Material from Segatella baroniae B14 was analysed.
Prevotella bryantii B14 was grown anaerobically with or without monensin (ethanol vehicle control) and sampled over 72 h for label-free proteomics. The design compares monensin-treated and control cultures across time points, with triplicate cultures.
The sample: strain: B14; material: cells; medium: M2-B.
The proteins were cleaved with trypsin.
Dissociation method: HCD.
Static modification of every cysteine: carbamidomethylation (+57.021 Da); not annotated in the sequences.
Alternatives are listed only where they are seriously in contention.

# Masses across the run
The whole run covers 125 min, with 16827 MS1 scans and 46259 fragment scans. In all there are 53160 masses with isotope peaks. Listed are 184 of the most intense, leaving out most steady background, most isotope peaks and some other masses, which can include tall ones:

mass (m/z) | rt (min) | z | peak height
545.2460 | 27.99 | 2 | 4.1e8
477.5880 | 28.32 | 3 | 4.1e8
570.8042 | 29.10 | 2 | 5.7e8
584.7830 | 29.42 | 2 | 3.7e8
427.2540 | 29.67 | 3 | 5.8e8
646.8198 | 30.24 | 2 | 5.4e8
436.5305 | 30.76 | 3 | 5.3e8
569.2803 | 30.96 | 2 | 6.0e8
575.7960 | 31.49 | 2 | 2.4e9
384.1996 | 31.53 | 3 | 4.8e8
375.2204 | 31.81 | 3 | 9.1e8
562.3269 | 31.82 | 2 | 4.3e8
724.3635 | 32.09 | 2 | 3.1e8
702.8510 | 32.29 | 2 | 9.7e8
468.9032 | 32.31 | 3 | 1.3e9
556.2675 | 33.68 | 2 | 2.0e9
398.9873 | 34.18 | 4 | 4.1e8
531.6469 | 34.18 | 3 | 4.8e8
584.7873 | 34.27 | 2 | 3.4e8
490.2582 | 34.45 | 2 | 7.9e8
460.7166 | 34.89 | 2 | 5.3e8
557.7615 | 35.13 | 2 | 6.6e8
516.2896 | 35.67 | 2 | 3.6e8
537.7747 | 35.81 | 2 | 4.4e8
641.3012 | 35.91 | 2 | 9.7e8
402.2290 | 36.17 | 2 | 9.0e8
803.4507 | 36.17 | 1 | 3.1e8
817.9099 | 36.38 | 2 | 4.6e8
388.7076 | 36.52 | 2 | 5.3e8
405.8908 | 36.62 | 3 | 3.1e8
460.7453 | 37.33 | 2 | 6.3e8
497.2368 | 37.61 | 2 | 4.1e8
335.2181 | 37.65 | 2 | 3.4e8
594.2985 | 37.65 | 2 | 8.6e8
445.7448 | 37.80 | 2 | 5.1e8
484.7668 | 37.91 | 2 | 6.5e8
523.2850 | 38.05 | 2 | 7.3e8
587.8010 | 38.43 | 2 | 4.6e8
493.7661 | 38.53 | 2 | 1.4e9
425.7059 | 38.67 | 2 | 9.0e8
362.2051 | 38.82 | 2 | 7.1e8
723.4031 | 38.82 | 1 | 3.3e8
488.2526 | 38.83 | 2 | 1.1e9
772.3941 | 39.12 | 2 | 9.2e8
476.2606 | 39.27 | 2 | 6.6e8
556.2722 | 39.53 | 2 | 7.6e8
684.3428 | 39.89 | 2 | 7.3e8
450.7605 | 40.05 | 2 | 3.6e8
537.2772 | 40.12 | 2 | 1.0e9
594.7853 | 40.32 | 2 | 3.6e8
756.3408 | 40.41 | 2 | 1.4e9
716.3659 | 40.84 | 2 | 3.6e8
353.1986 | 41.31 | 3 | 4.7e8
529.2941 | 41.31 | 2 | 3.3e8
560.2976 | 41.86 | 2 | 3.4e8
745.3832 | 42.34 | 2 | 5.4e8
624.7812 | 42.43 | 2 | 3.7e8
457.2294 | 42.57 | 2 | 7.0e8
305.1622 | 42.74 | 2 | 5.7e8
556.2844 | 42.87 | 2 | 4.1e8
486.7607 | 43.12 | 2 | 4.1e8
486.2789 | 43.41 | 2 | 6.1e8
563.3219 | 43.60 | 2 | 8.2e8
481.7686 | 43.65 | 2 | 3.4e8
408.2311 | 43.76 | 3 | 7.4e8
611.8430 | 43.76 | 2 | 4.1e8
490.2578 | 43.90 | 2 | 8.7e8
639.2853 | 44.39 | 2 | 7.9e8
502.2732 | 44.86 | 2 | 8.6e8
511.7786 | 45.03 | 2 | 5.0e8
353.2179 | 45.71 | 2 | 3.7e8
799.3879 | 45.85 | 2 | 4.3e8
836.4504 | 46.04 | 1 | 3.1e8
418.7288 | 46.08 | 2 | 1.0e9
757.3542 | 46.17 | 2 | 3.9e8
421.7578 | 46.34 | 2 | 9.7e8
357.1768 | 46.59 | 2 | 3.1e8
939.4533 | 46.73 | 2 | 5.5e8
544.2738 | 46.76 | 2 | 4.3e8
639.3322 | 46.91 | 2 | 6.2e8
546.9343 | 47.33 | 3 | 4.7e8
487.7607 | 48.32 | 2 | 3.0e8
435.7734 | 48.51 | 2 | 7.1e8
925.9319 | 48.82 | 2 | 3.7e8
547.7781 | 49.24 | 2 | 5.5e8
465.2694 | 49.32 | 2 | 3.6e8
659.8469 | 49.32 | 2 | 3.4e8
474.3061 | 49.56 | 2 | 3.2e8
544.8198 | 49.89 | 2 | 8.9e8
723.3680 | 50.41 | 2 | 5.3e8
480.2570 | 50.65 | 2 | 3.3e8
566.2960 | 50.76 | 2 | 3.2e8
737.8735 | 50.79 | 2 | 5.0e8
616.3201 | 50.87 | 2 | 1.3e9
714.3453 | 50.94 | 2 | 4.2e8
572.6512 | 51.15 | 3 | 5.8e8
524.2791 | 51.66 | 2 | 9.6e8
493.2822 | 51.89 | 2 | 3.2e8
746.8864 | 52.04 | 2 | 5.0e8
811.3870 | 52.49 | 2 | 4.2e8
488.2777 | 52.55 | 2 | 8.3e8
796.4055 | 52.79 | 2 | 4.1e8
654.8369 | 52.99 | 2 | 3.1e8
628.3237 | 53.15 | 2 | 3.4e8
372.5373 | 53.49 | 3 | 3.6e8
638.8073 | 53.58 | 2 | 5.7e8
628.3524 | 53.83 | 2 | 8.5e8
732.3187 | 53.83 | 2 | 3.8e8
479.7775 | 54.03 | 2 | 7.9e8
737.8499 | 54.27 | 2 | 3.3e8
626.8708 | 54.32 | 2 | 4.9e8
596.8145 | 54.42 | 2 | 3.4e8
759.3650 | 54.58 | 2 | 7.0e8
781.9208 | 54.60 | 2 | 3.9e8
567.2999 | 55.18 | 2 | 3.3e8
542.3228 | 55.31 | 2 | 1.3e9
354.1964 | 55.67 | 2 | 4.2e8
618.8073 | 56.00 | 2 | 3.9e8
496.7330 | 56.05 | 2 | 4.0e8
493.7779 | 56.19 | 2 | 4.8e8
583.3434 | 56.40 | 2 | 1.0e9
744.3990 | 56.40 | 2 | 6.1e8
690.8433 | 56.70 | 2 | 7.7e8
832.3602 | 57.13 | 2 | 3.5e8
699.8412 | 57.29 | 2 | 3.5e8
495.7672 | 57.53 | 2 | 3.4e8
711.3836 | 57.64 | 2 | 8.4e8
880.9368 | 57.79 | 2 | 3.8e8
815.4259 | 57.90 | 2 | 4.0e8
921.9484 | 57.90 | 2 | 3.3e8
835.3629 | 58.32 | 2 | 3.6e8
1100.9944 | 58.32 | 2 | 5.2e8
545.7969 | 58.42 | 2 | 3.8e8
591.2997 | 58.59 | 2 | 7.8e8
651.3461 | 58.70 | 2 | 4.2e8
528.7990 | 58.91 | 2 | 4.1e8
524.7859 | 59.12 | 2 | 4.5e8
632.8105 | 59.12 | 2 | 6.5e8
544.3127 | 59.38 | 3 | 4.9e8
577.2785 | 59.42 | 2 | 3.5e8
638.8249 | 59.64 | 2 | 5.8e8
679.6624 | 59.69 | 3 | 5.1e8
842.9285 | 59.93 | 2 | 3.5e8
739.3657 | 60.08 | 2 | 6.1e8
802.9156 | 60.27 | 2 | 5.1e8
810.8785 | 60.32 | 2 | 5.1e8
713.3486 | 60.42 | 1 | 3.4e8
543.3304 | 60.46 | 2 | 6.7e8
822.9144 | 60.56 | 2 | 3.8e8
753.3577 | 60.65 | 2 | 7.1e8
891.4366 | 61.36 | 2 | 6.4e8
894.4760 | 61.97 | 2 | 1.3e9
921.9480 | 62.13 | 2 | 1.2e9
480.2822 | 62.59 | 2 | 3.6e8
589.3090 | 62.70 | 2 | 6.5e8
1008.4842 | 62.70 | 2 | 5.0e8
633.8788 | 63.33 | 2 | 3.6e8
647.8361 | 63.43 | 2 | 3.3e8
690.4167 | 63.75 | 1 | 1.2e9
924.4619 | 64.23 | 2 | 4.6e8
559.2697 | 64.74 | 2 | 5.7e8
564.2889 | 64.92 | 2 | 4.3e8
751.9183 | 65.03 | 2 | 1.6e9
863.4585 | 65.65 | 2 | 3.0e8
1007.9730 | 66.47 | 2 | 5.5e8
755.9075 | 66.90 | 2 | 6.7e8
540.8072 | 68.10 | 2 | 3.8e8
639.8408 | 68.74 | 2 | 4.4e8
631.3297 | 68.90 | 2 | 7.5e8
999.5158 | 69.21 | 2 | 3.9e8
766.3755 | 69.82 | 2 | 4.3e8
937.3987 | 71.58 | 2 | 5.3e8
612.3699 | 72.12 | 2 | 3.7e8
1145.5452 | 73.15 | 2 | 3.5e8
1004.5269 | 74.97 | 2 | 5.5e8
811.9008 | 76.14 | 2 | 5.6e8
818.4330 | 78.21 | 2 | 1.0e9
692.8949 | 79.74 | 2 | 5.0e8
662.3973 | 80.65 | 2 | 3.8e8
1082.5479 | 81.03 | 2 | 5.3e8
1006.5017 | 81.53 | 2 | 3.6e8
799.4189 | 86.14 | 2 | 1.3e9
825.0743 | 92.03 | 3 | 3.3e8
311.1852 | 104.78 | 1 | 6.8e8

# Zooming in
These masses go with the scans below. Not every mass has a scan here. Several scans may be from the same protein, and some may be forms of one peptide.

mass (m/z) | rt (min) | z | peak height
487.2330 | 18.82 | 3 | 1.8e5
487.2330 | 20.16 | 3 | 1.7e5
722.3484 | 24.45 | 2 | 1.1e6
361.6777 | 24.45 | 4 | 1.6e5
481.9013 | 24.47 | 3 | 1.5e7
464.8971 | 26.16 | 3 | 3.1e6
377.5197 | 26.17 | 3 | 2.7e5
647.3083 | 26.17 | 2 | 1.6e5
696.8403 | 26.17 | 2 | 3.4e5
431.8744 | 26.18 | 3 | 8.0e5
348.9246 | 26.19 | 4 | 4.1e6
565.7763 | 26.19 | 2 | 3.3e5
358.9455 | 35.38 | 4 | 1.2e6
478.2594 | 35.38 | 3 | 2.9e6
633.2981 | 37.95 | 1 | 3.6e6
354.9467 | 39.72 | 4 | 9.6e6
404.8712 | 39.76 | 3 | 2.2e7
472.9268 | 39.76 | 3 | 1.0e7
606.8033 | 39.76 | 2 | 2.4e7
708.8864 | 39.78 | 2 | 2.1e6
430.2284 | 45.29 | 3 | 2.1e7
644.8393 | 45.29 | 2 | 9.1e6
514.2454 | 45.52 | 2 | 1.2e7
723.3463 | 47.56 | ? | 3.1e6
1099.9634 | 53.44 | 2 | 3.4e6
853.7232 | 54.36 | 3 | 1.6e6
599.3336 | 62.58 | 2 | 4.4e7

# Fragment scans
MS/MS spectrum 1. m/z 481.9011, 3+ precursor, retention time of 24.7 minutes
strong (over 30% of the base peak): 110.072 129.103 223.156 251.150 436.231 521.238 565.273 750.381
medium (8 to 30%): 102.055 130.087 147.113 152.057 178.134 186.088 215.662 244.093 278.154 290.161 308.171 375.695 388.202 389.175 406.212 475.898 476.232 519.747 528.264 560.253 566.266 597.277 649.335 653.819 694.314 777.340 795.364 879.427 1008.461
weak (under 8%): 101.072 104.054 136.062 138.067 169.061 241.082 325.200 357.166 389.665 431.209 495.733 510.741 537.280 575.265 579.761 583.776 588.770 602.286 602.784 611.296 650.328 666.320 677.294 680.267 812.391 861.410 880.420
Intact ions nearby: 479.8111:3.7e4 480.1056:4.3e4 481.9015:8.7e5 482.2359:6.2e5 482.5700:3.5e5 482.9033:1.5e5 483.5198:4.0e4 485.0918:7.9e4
Rank 1: HLGQEETKDQMK - confident
From: Dipeptidyl peptidase IV (PBR_2849, D8DT96, Segatella baroniae)
Fragment matches: Q immonium 101.072, E immonium 102.055, M immonium 104.054, H immonium 110.072, y1-H2O 129.103, y1-NH3 130.087, y1 147.113, internal GQ 186.088, a2 223.156, internal DQ 244.093, b2 251.150, y2 278.154, b3-H2O 290.161, b3 308.171, y6++ 375.695, y3-H2O 388.202, y3 406.212, y7-H2O++ 431.209, b4 436.231, prec-H2O+++ 475.898, prec-H2O+++ M+1 476.232, y8-H2O++ 495.733, b9-H2O++ 510.741, b9++ 519.747, y4 521.238, a5 537.280, y9-NH3++ 560.253, b5 565.273, b10-NH3++ 575.265, b10++ 583.776, y10-NH3++ 588.770, y10++ 597.277, y5 649.335, y11++ 653.819, a6 666.320, b6-NH3 677.294, b6 694.314, y6 750.381, b7 795.364, y7-H2O 861.410, y7 879.427, y8 1008.461

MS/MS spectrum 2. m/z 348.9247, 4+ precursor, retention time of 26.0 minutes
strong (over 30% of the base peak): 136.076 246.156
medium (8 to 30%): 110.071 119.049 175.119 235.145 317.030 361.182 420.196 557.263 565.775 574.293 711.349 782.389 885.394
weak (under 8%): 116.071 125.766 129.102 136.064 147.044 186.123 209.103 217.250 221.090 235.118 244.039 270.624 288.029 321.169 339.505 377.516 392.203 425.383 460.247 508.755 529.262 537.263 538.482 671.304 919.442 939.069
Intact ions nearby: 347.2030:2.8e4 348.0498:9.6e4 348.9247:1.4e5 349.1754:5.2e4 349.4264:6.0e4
Rank 1: VYGGPHAHNVDAR - confident
From: Dipeptidyl peptidase IV (PBR_2849, D8DT96, Segatella baroniae)
Fragment matches: H immonium 110.071, Y immonium 136.076, y1 175.119, internal HA 209.103, internal YG 221.090, internal PH 235.118, a2 235.145, y2 246.156, y9+++ 339.505, y3 361.182, y11+++ 377.516, y4 460.247, y9++ 508.755, y10++ 537.263, y5-NH3 557.263, y11++ 565.775, y5 574.293, y6 711.349, y7 782.389, y8 919.442

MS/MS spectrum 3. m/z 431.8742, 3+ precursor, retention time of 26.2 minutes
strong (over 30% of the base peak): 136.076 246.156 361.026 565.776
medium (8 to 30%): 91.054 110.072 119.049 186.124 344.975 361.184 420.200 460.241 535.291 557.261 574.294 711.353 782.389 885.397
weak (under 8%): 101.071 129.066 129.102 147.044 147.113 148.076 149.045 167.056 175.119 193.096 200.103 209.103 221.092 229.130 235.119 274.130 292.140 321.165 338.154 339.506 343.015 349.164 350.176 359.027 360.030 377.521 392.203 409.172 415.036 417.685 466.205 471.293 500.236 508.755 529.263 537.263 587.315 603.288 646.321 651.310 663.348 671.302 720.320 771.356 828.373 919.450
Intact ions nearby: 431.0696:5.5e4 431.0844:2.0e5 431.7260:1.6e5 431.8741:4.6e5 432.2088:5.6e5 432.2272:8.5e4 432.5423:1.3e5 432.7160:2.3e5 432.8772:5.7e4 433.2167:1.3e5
Compared with scan 2, this peptide measures about 99.07 Da lighter. The two peak together, so the shorter may have broken off the longer in the ion source. The peaks in common include scan 2's y6, y7, y8, y9++, y9+++, y10++, y11++ and y11+++.
Rank 1: YGGPHAHNVDAR - confident
From: Dipeptidyl peptidase IV (PBR_2849, D8DT96, Segatella baroniae)
Fragment matches: H immonium 110.072, Y immonium 136.076, y1 175.119, a2 193.096, internal HA 209.103, b2 221.092, y2-NH3 229.130, internal PH 235.119, y2 246.156, internal GPH 292.140, y9+++ 339.506, internal GGPH 349.164, y3 361.184, y11+++ 377.521, b8-NH3++ 409.172, b8++ 417.685, internal HNVD 466.205, y9-NH3++ 500.236, y9++ 508.755, y10++ 537.263, internal PHAHN 557.261, y11++ 565.776, y5 574.294, y6 711.353, b7 720.320, y7 782.389, y8 919.450

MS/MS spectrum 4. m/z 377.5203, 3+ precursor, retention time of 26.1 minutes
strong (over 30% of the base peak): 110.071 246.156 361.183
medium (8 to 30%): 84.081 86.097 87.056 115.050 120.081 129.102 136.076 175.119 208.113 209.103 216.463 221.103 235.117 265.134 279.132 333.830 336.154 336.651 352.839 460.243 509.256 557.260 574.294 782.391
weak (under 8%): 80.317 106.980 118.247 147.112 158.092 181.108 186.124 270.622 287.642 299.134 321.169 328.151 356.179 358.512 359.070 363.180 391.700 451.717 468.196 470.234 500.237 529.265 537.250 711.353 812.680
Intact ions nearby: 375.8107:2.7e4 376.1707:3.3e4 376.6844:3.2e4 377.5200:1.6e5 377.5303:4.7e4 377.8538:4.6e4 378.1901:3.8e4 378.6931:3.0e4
Compared with scan 3, this peptide measures about 163.06 Da lighter. The two peak together, so the shorter may have broken off the longer in the ion source. Recurring here: scan 3's y1, y2, y3, y5, y6 and y7. Moved by the same mass, divided by the ion's charge: that scan's b7 to 557.260 (b6 here), b8++ to 336.154 (b7++ here).
Rank 1: GGPHAHNVDAR - confident
From: Dipeptidyl peptidase IV (PBR_2849, D8DT96, Segatella baroniae)
Fragment matches: a2 87.056, H immonium 110.071, b2 115.050, y1-NH3 158.092, y1 175.119, internal HA-CO 181.108, internal HA 209.103, internal PH 235.117, y2 246.156, b6++ 279.132, b7++ 336.154, y6++ 356.179, y10+++ 358.512, y3 361.183, internal GPHA 363.180, y7++ 391.700, y8-NH3++ 451.717, y9-NH3++ 500.237, a6 529.265, b6 557.260, y5 574.294, y6 711.353, y7 782.391

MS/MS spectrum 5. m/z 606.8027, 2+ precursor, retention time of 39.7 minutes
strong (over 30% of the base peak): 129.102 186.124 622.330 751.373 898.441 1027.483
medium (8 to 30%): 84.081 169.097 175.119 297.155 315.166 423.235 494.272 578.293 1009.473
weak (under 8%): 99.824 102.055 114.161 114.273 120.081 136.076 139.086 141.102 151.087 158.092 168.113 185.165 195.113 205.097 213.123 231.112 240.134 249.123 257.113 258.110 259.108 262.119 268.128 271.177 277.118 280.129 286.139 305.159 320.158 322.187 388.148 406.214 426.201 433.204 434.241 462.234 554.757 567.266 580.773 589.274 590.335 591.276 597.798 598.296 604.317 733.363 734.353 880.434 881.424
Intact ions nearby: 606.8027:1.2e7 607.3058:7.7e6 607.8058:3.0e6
Rank 1: GKEFEQATFR - confident
From: Dipeptidyl peptidase IV (PBR_2849, D8DT96, Segatella baroniae)
Fragment matches: K-NH3 immonium 84.081, E immonium 102.055, F immonium 120.081, y1-NH3 158.092, b2-H2O 168.113, b2-NH3 169.097, y1 175.119, b2 186.124, internal TF-H2O 231.112, internal TF 249.123, internal EQ 258.110, internal EF-H2O 259.108, internal EF 277.118, b3-H2O 297.155, y2-NH3 305.159, b3 315.166, internal ATF 320.158, y2 322.187, y3 423.235, a4 434.241, b4 462.234, y4 494.272, y9++ 578.293, b5 591.276, prec-H2O++ 597.798, prec-NH3++ 598.296, y5-H2O 604.317, y5 622.330, y6-H2O 733.363, y6-NH3 734.353, y6 751.373, y7-H2O 880.434, y7 898.441, y8-H2O 1009.473, y8 1027.483

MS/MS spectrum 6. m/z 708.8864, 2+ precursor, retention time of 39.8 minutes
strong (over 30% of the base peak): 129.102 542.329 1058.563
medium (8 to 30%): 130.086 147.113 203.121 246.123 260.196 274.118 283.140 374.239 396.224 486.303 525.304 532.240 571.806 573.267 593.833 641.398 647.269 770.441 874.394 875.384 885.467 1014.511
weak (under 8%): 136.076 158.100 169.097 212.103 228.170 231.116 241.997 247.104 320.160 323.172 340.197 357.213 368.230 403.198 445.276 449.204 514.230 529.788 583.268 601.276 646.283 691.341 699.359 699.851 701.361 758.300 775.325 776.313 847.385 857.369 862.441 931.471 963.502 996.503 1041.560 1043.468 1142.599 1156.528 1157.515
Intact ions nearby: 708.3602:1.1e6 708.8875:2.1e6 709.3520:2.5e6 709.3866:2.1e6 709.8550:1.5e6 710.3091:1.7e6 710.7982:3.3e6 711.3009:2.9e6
Rank 1: MVKPVNFDPNKK - probable
From: Dipeptidyl peptidase IV (PBR_2849, D8DT96, Segatella baroniae)
Fragment matches: y1-H2O 129.102, y1-NH3 130.086, y1 147.113, a2 203.121, b2 231.116, y4 486.303, y9++ 529.788, y10++ 593.833, y7 862.441, b8 931.471, y9 1058.563

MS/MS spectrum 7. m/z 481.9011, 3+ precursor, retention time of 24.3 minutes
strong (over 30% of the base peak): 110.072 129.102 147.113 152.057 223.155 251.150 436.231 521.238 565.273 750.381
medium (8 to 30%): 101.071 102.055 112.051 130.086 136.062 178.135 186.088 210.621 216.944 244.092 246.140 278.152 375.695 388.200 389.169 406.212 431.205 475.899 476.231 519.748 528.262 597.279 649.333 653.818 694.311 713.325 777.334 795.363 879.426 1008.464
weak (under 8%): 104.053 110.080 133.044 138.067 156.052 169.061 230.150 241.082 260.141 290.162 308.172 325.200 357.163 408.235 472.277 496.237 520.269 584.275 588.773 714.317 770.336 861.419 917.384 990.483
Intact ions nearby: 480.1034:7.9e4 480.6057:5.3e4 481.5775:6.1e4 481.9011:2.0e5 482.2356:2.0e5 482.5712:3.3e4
Same precursor as scan 1 and at about the same time. Recurring here: scan 1's y4, y5, y6, y6++, y7, y8, y10++ and y11++.
Rank 1: HLGQEETKDQMK - confident
From: Dipeptidyl peptidase IV (PBR_2849, D8DT96, Segatella baroniae)
Fragment matches: Q immonium 101.071, E immonium 102.055, M immonium 104.053, H immonium 110.072, y1-H2O 129.102, y1-NH3 130.086, y1 147.113, internal GQ 186.088, a2 223.155, internal TK 230.150, internal DQ 244.092, b2 251.150, y2-H2O 260.141, y2 278.152, b3-H2O 290.162, b3 308.172, y6++ 375.695, y3-H2O 388.200, y3 406.212, a4 408.235, y7-H2O++ 431.205, b4 436.231, prec-H2O+++ 475.899, prec-H2O+++ M+1 476.231, b9++ 519.748, y4 521.238, b5 565.273, y10++ 597.279, y5 649.333, y11++ 653.818, b6 694.311, y6 750.381, b7 795.363, y7-H2O 861.419, y7 879.426, y8 1008.464

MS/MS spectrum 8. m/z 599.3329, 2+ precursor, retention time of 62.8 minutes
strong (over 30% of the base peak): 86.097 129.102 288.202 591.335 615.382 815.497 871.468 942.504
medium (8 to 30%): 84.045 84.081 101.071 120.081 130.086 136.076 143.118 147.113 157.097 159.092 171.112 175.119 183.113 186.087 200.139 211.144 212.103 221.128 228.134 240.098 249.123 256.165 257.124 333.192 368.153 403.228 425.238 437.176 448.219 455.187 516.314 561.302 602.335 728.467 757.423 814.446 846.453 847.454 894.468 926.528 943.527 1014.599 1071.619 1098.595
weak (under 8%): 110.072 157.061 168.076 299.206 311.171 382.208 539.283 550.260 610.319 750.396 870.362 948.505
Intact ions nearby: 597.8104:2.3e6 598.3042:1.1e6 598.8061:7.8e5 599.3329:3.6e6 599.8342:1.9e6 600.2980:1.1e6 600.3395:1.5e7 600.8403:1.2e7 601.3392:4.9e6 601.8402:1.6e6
Rank 1: VGVAGGPVIDWK - confident
From: Dipeptidyl peptidase IV (PBR_2849, D8DT96, Segatella baroniae)
Fragment matches: K-NH3 immonium 84.081, L/I immonium 86.097, a2 129.102, y1-NH3 130.086, y1 147.113, b2 157.097, W immonium 159.092, internal AGG 186.087, internal GGP 212.103, internal GVA 228.134, b3 256.165, internal GGPV 311.171, y2 333.192, internal PVID 425.238, y3 448.219, y4 561.302, y6 757.423, y7 814.446, y8 871.468, y9 942.504, y11 1098.595

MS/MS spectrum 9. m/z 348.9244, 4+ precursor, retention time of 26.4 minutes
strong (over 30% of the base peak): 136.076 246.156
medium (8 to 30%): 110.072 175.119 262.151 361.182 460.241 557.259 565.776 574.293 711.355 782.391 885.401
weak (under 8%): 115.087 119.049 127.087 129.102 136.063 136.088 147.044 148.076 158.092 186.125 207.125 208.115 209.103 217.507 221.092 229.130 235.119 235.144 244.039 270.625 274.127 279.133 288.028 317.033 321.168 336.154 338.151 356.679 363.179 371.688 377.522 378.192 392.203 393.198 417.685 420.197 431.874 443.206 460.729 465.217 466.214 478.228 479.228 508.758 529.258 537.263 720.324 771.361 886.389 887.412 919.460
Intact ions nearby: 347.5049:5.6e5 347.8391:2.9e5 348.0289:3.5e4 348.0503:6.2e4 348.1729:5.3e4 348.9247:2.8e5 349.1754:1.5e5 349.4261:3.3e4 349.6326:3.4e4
The same precursor as scan 2 and at about the same time. The peaks in common include that scan's y5, y6, y7, y8, y9++, y10++, y11++ and y11+++.
Rank 1: VYGGPHAHNVDAR - confident
From: Dipeptidyl peptidase IV (PBR_2849, D8DT96, Segatella baroniae)
Fragment matches: H immonium 110.072, Y immonium 136.076, y1-NH3 158.092, y1 175.119, internal PH-CO 207.125, internal HA 209.103, internal YG 221.092, y2-NH3 229.130, internal PH 235.119, a2 235.144, y2 246.156, y3 361.182, internal GPHA 363.179, y11+++ 377.522, y12+++ 431.874, y9++ 508.758, y10++ 537.263, internal PHAHN 557.259, y11++ 565.776, y5 574.293, y6 711.355, y7 782.391, y8 919.460

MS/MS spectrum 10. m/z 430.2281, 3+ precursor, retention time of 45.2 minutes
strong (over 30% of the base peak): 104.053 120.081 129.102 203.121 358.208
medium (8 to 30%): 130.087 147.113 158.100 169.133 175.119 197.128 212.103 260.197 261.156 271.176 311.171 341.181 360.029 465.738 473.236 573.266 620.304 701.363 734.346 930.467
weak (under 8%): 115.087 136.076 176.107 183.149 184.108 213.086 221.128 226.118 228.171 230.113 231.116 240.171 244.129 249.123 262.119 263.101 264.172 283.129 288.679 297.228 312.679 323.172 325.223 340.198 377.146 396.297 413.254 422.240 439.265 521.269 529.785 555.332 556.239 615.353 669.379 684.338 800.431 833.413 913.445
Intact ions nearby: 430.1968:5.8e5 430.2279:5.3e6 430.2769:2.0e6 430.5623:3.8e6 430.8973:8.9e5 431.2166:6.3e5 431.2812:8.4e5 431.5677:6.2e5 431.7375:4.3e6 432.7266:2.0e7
Against scan 6, the neutral mass is about 128.10 Da lighter. The peaks in common include that scan's b2 and y1. Moved by the same mass, divided by the ion's charge: that scan's y4 to 358.208 (y3 here), y7 to 734.346 (y6 here), y9 to 930.467 (y8 here), y9++ to 465.738 (y8++ here), y10++ to 529.785 (y9++ here).
Rank 1: MVKPVNFDPNK - confident
From: Dipeptidyl peptidase IV (PBR_2849, D8DT96, Segatella baroniae)
Fragment matches: M immonium 104.053, F immonium 120.081, y1-H2O 129.102, y1-NH3 130.087, y1 147.113, internal PV-CO 169.133, internal PN-CO 184.108, internal PV 197.128, a2 203.121, internal PN 212.103, internal DP 213.086, internal VK 228.171, b2 231.116, y2-NH3 244.129, y2 261.156, internal NF 262.119, internal FD 263.101, internal PVN 311.171, internal VKP 325.223, y3-H2O 340.198, y3-NH3 341.181, y3 358.208, internal NFD 377.146, internal KPVN 439.265, y8++ 465.738, y4 473.236, y9-NH3++ 521.269, y9++ 529.785, b5 555.332, internal PVNFD 573.266, y5 620.304, b6 669.379, y6 734.346, y7 833.413, y8 930.467

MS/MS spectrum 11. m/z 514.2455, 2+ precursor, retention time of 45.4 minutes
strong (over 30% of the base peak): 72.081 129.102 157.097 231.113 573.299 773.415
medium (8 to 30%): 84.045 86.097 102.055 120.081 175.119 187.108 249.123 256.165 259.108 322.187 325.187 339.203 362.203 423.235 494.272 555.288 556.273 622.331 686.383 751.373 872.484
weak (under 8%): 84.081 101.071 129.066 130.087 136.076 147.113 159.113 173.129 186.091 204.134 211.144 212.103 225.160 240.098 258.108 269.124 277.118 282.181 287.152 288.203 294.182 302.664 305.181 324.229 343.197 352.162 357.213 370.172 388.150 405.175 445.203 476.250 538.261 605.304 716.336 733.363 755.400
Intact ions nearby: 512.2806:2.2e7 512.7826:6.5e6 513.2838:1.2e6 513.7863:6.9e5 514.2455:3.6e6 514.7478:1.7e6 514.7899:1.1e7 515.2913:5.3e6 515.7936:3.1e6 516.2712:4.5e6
Compared with scan 5, this peptide measures about 185.11 Da lighter. Shared peaks include scan 5's y1, y2, y3, y4, y5 and y6. Moved by the same mass: scan 5's b4 to 277.118 (b2 here).
Rank 1: EFEQATFR - confident
From: Dipeptidyl peptidase IV (PBR_2849, D8DT96, Segatella baroniae)
Fragment matches: E-H2O immonium 84.045, Q immonium 101.071, a1 102.055, F immonium 120.081, y1 175.119, a2 249.123, b2-H2O 259.108, b2 277.118, y5-H2O++ 302.664, y2 322.187, b3-H2O 388.150, internal FEQ 405.175, y3 423.235, y4 494.272, y5-NH3 605.304, y5 622.331, y6-H2O 733.363, y6 751.373

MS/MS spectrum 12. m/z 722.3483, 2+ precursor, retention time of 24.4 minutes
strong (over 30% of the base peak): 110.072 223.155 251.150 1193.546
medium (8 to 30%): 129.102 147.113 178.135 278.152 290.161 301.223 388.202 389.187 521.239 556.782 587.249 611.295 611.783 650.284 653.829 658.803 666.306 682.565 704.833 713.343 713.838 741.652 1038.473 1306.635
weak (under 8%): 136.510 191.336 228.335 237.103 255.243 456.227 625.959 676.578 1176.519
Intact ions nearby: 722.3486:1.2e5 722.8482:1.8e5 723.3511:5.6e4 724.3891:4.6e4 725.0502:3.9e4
The same neutral mass as scan 1, at another charge and at about the same time. The peaks in common include that scan's b2, y1, y2, y4 and y11++.
Rank 1: HLGQEETKDQMK - confident
From: Dipeptidyl peptidase IV (PBR_2849, D8DT96, Segatella baroniae)
Fragment matches: H immonium 110.072, y1-H2O 129.102, y1 147.113, a2 223.155, b2 251.150, y2 278.152, b3-H2O 290.161, y3-H2O 388.202, y3-NH3 389.187, y4 521.239, y11++ 653.829, prec-H2O++ 713.343, prec-NH3++ 713.838, b9 1038.473, y10-NH3 1176.519, y10 1193.546, y11 1306.635

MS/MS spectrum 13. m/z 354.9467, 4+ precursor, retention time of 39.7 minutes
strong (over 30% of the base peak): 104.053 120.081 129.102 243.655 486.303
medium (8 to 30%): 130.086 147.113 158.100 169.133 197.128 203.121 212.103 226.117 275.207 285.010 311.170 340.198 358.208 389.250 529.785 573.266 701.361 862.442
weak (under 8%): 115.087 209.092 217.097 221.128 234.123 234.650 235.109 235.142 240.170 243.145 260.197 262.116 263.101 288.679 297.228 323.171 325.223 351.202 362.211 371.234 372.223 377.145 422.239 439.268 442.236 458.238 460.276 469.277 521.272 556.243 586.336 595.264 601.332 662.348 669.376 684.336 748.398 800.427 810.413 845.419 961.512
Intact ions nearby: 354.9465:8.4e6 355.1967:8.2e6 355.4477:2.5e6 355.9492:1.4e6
Same neutral mass as scan 6, in a different charge state and at about the same time. Recurring here: that scan's y1, y4, y7 and y9++.
Rank 1: MVKPVNFDPNKK - confident
From: Dipeptidyl peptidase IV (PBR_2849, D8DT96, Segatella baroniae)
Fragment matches: M immonium 104.053, F immonium 120.081, y1-H2O 129.102, y1-NH3 130.086, y1 147.113, internal PV-CO 169.133, internal PV 197.128, a2 203.121, internal PN 212.103, internal NF-CO 234.123, internal FD-CO 235.109, y4-NH3++ 235.142, internal NK 243.145, y4++ 243.655, internal NF 262.116, internal FD 263.101, y2 275.207, internal PVN 311.170, internal VKP 325.223, internal PNK 340.198, y3-NH3 372.223, internal NFD 377.145, y3 389.250, internal KPVN 439.268, internal PVNF 458.238, y4-NH3 469.277, y4 486.303, y9-NH3++ 521.272, y9++ 529.785, internal PVNFD 573.266, y5 601.332, b6 669.376, y6 748.398, y7-NH3 845.419, y7 862.442, y8 961.512

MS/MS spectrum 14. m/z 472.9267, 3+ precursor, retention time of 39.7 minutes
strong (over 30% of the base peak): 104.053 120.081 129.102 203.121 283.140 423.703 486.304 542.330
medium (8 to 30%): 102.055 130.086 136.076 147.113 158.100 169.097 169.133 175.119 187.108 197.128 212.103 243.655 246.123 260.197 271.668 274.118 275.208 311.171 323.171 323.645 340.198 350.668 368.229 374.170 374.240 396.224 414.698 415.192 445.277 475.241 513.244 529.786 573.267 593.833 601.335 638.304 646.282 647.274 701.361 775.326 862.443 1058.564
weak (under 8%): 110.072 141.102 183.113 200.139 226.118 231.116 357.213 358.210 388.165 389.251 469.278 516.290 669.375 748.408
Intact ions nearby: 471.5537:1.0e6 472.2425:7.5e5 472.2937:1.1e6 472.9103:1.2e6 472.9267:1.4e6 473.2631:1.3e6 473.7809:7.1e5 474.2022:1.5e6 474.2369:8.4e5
Same neutral mass as scan 6, in a different charge state and at about the same time. Recurring here: that scan's b2, y1, y4, y7, y9, y9++ and y10++.
Rank 1: MVKPVNFDPNKK - confident
From: Dipeptidyl peptidase IV (PBR_2849, D8DT96, Segatella baroniae)
Fragment matches: M immonium 104.053, F immonium 120.081, y1-H2O 129.102, y1-NH3 130.086, y1 147.113, a2 203.121, b2 231.116, y4++ 243.655, y2 275.208, internal PVN 311.171, internal PNK 340.198, y3 389.251, y10+++ 396.224, y4-NH3 469.278, y4 486.304, y9++ 529.786, internal PVNFD 573.267, y10++ 593.833, y5 601.335, b6 669.375, y7 862.443, y9 1058.564

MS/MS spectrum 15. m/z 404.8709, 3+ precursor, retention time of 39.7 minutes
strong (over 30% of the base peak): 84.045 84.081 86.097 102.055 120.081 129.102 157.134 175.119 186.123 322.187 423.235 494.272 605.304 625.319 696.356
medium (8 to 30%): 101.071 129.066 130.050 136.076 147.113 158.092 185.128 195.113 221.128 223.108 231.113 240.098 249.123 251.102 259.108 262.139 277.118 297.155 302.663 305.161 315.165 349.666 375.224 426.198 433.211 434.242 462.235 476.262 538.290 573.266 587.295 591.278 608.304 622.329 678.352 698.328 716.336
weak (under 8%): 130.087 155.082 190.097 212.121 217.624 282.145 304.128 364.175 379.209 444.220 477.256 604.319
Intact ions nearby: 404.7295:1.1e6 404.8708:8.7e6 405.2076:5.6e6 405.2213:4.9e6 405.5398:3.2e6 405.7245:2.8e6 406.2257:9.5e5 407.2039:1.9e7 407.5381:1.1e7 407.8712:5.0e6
The same neutral mass as scan 5, in a different charge state and at about the same time. Recurring here: scan 5's b3, b4, b5, y1, y2, y3, y4 and y5.
Rank 1: GKEFEQATFR - confident
From: Dipeptidyl peptidase IV (PBR_2849, D8DT96, Segatella baroniae)
Fragment matches: E-H2O immonium 84.045, K-NH3 immonium 84.081, Q immonium 101.071, E immonium 102.055, F immonium 120.081, y1-NH3 158.092, y1 175.119, b2 186.123, y3++ 212.121, internal TF-CO 221.128, b4-NH3++ 223.108, internal TF-H2O 231.113, internal TF 249.123, internal EF-H2O 259.108, internal EF 277.118, b3-H2O 297.155, y5-H2O++ 302.663, y2-NH3 305.161, b3 315.165, y2 322.187, y3 423.235, a4 434.242, b4-H2O 444.220, b4 462.235, y4-H2O 476.262, y4 494.272, b5-H2O 573.266, b5 591.278, y5-H2O 604.319, y5-NH3 605.304, y5 622.329
Apparently also in the isolation window: LASYLDK (2+, m/z 405.22): y1 147.113, b2 185.128, y2 262.139, y3 375.224, y4 538.290, y5 625.319, y6 696.356

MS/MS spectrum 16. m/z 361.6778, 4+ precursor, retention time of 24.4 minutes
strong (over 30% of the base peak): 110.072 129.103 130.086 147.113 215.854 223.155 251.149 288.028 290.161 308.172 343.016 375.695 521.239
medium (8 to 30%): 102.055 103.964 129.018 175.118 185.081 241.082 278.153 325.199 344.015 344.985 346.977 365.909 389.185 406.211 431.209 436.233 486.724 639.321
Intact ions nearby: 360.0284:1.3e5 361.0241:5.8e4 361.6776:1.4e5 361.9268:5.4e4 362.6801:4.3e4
Same neutral mass as scan 12, in a different charge state and at about the same time. Shared peaks include that scan's b2, y1, y2 and y4.
Rank 1: HLGQEETKDQMK - confident
From: Dipeptidyl peptidase IV (PBR_2849, D8DT96, Segatella baroniae)
Fragment matches: E immonium 102.055, H immonium 110.072, y1-H2O 129.103, y1-NH3 130.086, y1 147.113, a2 223.155, b2 251.149, y2 278.153, b3-H2O 290.161, b3 308.172, y6++ 375.695, y3-NH3 389.185, y3 406.211, y7-H2O++ 431.209, b4 436.233, y4 521.239

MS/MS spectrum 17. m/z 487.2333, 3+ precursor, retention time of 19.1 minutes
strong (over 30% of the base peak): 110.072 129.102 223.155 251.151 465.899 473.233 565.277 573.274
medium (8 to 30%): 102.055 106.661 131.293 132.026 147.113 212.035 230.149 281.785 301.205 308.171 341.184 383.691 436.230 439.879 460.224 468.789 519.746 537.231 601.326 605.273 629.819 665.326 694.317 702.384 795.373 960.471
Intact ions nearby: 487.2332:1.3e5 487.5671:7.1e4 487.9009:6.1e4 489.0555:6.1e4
Compared with scan 16, this peptide measures about 16.00 Da heavier. The peaks in common include that scan's b2, b3, b4 and y1. Shifted by that mass, divided by the ion's charge: scan 16's y4 to 537.231, y6++ to 383.691.
Rank 1: HLGQEETKDQM(+15.99)K - confident
From: Dipeptidyl peptidase IV (PBR_2849, D8DT96, Segatella baroniae)
Fragment matches: E immonium 102.055, H immonium 110.072, y1-H2O 129.102, y1 147.113, a2 223.155, y2-CH4SO 230.149, b2 251.151, b3 308.171, y6++ 383.691, b4 436.230, prec-CH4SO+++ 465.899, y4-CH4SO 473.233, b9++ 519.746, y4 537.231, b5 565.277, y10-CH4SO++ 573.274, y5-CH4SO 601.326, y10++ 605.273, y5 665.326, b6 694.317, b7 795.373

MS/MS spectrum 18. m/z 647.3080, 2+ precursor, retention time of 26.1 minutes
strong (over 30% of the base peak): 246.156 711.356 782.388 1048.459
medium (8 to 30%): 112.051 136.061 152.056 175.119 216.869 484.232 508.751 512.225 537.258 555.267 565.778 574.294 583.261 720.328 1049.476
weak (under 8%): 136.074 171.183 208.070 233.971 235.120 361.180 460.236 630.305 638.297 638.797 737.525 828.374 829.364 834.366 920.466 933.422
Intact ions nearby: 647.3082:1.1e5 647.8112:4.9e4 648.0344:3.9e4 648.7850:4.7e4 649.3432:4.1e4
The same neutral mass as scan 3, in a different charge state and at about the same time. The peaks in common include that scan's y2, y3, y5, y6, y7, y9++, y10++ and y11++.
Rank 1: YGGPHAHNVDAR - confident
From: Dipeptidyl peptidase IV (PBR_2849, D8DT96, Segatella baroniae)
Fragment matches: Y immonium 136.074, y1 175.119, internal PH 235.120, y2 246.156, y3 361.180, y8++ 460.236, a5 484.232, y9++ 508.751, b5 512.225, y10++ 537.258, a6 555.267, y11++ 565.778, y5 574.294, b6 583.261, prec-H2O++ 638.297, prec-NH3++ 638.797, y6 711.356, b7 720.328, y7 782.388, b8 834.366, b9 933.422, b10 1048.459

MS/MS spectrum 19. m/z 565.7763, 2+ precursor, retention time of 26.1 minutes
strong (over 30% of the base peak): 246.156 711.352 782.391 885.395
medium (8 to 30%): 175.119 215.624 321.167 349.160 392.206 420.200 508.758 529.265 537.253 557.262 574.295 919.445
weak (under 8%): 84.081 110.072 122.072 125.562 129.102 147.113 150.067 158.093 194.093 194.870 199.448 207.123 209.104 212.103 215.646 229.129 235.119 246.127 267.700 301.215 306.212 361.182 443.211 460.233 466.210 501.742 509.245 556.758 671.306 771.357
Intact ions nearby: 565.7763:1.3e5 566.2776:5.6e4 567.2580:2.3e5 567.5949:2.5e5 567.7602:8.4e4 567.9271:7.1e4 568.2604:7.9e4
Same neutral mass as scan 4, at another charge and at about the same time. Shared peaks include scan 4's b6, y1, y2, y3, y5, y6 and y7.
Rank 1: GGPHAHNVDAR - confident
From: Dipeptidyl peptidase IV (PBR_2849, D8DT96, Segatella baroniae)
Fragment matches: H immonium 110.072, y1-NH3 158.093, y1 175.119, b3-H2O 194.093, internal PH-CO 207.123, internal HA 209.104, b3 212.103, y2-NH3 229.129, internal PH 235.119, y2 246.156, a4 321.167, b4 349.160, y3 361.182, a5 392.206, b5 420.200, y8++ 460.233, y9++ 508.758, a6 529.265, b6 557.262, y5 574.295, b7 671.306, y6 711.352, y7 782.391, b9 885.395, y8 919.445

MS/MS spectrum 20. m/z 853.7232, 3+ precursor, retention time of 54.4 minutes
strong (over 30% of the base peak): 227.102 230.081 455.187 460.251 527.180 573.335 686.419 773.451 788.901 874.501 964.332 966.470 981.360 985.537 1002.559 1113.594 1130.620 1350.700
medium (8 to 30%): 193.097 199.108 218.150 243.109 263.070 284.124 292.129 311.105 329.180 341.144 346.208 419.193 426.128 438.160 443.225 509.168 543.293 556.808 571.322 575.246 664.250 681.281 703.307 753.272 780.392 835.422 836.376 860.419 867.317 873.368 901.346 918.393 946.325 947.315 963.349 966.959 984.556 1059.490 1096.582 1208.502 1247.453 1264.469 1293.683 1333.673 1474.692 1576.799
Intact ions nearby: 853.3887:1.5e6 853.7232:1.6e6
Rank 1: YM(+15.99)DTPENNPEGYQQTSLLNQAK via the M+2 peak - confident
From: Dipeptidyl peptidase IV (PBR_2849, D8DT96, Segatella baroniae)
Fragment matches: internal TP 199.108, y2 218.150, internal PE 227.102, internal NQ 243.109, internal M(+15.99)D 263.070, internal PEG 284.124, internal YQ 292.129, b2 311.105, y3-NH3 329.180, internal PEN 341.144, y3 346.208, b3 426.128, y4-NH3 443.225, internal PENN 455.187, y4 460.251, b4-H2O 509.168, b4 527.180, y10-H2O++ 556.808, y5 573.335, internal PEGYQ 575.246, internal PENNPE 681.281, y6 686.419, internal PEGYQQ 703.307, b6 753.272, y7 773.451, y14-NH3++ 780.392, y14++ 788.901, b7 867.317, y8 874.501, b8-H2O 963.349, b8-NH3 964.332, b8 981.360, y9-NH3 985.537, y9 1002.559, y10-NH3 1113.594, y10 1130.620, b11-NH3 1247.453, b11 1264.469, y11 1293.683, y12-NH3 1333.673, y12 1350.700, y14 1576.799

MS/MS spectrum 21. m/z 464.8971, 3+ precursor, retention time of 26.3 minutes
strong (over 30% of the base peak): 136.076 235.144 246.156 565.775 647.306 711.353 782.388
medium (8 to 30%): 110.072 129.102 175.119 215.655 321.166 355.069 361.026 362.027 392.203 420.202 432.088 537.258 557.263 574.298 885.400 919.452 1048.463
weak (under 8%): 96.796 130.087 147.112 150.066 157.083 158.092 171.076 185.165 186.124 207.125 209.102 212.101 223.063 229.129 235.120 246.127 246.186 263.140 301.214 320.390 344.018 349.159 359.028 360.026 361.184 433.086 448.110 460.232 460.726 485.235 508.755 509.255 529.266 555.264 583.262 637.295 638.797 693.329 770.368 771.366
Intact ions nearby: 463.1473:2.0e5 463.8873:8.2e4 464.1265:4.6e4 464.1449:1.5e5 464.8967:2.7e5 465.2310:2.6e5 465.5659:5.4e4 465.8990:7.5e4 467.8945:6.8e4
Same neutral mass as scan 2, in a different charge state and at about the same time. Recurring here: that scan's y3, y5, y6, y7, y8, y9++, y10++ and y11++.
Rank 1: VYGGPHAHNVDAR - confident
From: Dipeptidyl peptidase IV (PBR_2849, D8DT96, Segatella baroniae)
Fragment matches: H immonium 110.072, Y immonium 136.076, y1-NH3 158.092, y1 175.119, internal PH-CO 207.125, internal HA 209.102, internal GGP 212.101, y2-NH3 229.129, internal PH 235.120, a2 235.144, y2 246.156, b2 263.140, internal GGPH 349.159, y3 361.184, y8++ 460.232, y9++ 508.755, y9++ M+1 509.255, y10++ 537.258, y5-NH3 557.263, y11++ 565.775, y5 574.298, y12-NH3++ 638.797, y12++ 647.306, y6 711.353, y7 782.388, y8 919.452

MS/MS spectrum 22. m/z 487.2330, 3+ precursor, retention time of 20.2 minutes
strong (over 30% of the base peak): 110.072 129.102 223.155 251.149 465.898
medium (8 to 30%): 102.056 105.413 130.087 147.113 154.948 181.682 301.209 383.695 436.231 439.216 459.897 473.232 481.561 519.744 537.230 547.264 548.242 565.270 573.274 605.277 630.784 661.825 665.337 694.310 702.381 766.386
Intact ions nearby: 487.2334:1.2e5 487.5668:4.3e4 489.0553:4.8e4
Same precursor as scan 17. Shared peaks include that scan's b5, b6, b9++, y1, y4, y5, y6++ and y10++.
Rank 1: HLGQEETKDQM(+15.99)K - confident
From: Dipeptidyl peptidase IV (PBR_2849, D8DT96, Segatella baroniae)
Fragment matches: E immonium 102.056, H immonium 110.072, y1-H2O 129.102, y1-NH3 130.087, y1 147.113, a2 223.155, b2 251.149, y6++ 383.695, b4 436.231, y7-H2O++ 439.216, prec-CH4SO+++ 465.898, y4-CH4SO 473.232, prec-NH3+++ 481.561, b9++ 519.744, y4 537.230, b5-H2O 547.264, b5-NH3 548.242, b5 565.270, y10-CH4SO++ 573.274, y10++ 605.277, y11++ 661.825, y5 665.337, b6 694.310, y6-CH4SO 702.381, y6 766.386

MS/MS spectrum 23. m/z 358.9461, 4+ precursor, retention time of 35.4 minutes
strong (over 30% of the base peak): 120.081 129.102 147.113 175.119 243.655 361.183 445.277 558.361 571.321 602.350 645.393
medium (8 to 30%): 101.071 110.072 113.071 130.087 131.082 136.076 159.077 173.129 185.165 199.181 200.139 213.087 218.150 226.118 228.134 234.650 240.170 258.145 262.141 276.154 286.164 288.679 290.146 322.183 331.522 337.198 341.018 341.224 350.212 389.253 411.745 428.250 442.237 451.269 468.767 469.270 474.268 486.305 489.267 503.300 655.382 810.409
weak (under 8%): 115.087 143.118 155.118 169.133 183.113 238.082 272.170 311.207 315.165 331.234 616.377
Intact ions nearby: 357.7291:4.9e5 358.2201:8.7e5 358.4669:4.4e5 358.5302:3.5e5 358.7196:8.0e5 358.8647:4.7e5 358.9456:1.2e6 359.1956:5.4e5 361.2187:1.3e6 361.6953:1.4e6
Compared with scan 14, this peptide measures about 16.00 Da heavier. The peaks in common include scan 14's y1, y3, y4 and y4++.
Rank 1: M(+15.99)VKPVNFDPNKK - probable
From: Dipeptidyl peptidase IV (PBR_2849, D8DT96, Segatella baroniae)
Fragment matches: F immonium 120.081, y1-H2O 129.102, y1-NH3 130.087, y1 147.113, b2-CH4SO 183.113, y4++ 243.655, b5++ 286.164, b3-CH4SO 311.207, y3 389.253, y4-NH3 469.270, y4 486.305, b5 571.321

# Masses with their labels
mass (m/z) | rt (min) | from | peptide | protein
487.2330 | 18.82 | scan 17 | HLGQEETKDQM(+15.99)K | Dipeptidyl peptidase IV (D8DT96)
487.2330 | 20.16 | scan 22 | HLGQEETKDQM(+15.99)K | Dipeptidyl peptidase IV (D8DT96)
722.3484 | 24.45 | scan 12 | HLGQEETKDQMK | Dipeptidyl peptidase IV (D8DT96)
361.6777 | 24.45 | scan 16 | HLGQEETKDQMK | Dipeptidyl peptidase IV (D8DT96)
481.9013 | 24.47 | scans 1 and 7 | HLGQEETKDQMK | Dipeptidyl peptidase IV (D8DT96)
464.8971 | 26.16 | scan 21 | VYGGPHAHNVDAR | Dipeptidyl peptidase IV (D8DT96)
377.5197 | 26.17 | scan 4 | GGPHAHNVDAR | Dipeptidyl peptidase IV (D8DT96)
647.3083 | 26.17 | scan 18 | YGGPHAHNVDAR | Dipeptidyl peptidase IV (D8DT96)
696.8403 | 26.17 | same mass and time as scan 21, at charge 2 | VYGGPHAHNVDAR | Dipeptidyl peptidase IV (D8DT96)
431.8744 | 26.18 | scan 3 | YGGPHAHNVDAR | Dipeptidyl peptidase IV (D8DT96)
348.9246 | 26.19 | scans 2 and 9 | VYGGPHAHNVDAR | Dipeptidyl peptidase IV (D8DT96)
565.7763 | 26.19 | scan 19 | GGPHAHNVDAR | Dipeptidyl peptidase IV (D8DT96)
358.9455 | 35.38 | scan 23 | M(+15.99)VKPVNFDPNKK | Dipeptidyl peptidase IV (D8DT96)
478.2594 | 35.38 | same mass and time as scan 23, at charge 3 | M(+15.99)VKPVNFDPNKK | Dipeptidyl peptidase IV (D8DT96)
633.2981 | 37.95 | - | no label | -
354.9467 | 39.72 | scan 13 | MVKPVNFDPNKK | Dipeptidyl peptidase IV (D8DT96)
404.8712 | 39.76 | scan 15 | GKEFEQATFR | Dipeptidyl peptidase IV (D8DT96)
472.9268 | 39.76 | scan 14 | MVKPVNFDPNKK | Dipeptidyl peptidase IV (D8DT96)
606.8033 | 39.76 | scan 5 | GKEFEQATFR | Dipeptidyl peptidase IV (D8DT96)
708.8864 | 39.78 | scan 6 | MVKPVNFDPNKK | Dipeptidyl peptidase IV (D8DT96)
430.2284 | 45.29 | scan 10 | MVKPVNFDPNK | Dipeptidyl peptidase IV (D8DT96)
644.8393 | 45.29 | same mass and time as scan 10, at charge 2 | MVKPVNFDPNK | Dipeptidyl peptidase IV (D8DT96)
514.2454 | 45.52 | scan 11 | EFEQATFR | Dipeptidyl peptidase IV (D8DT96)
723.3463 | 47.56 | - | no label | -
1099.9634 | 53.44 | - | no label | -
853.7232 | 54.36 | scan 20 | YM(+15.99)DTPENNPEGYQQTSLLNQAK via the M+2 peak | Dipeptidyl peptidase IV (D8DT96)
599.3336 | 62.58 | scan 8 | VGVAGGPVIDWK | Dipeptidyl peptidase IV (D8DT96)

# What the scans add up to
- Scans 1, 2, 3, 4, 5, 6, 7, 8, 9, 10, 11, 12, 13, 14, 15, 16, 17, 18, 19, 20, 21, 22 and 23: 10 peptides of Dipeptidyl peptidase IV (PBR_2849, D8DT96, Segatella baroniae). These scans cover residues 463-474, 481-493, 524-545, 586-597 and 607-628 of its 697 residues.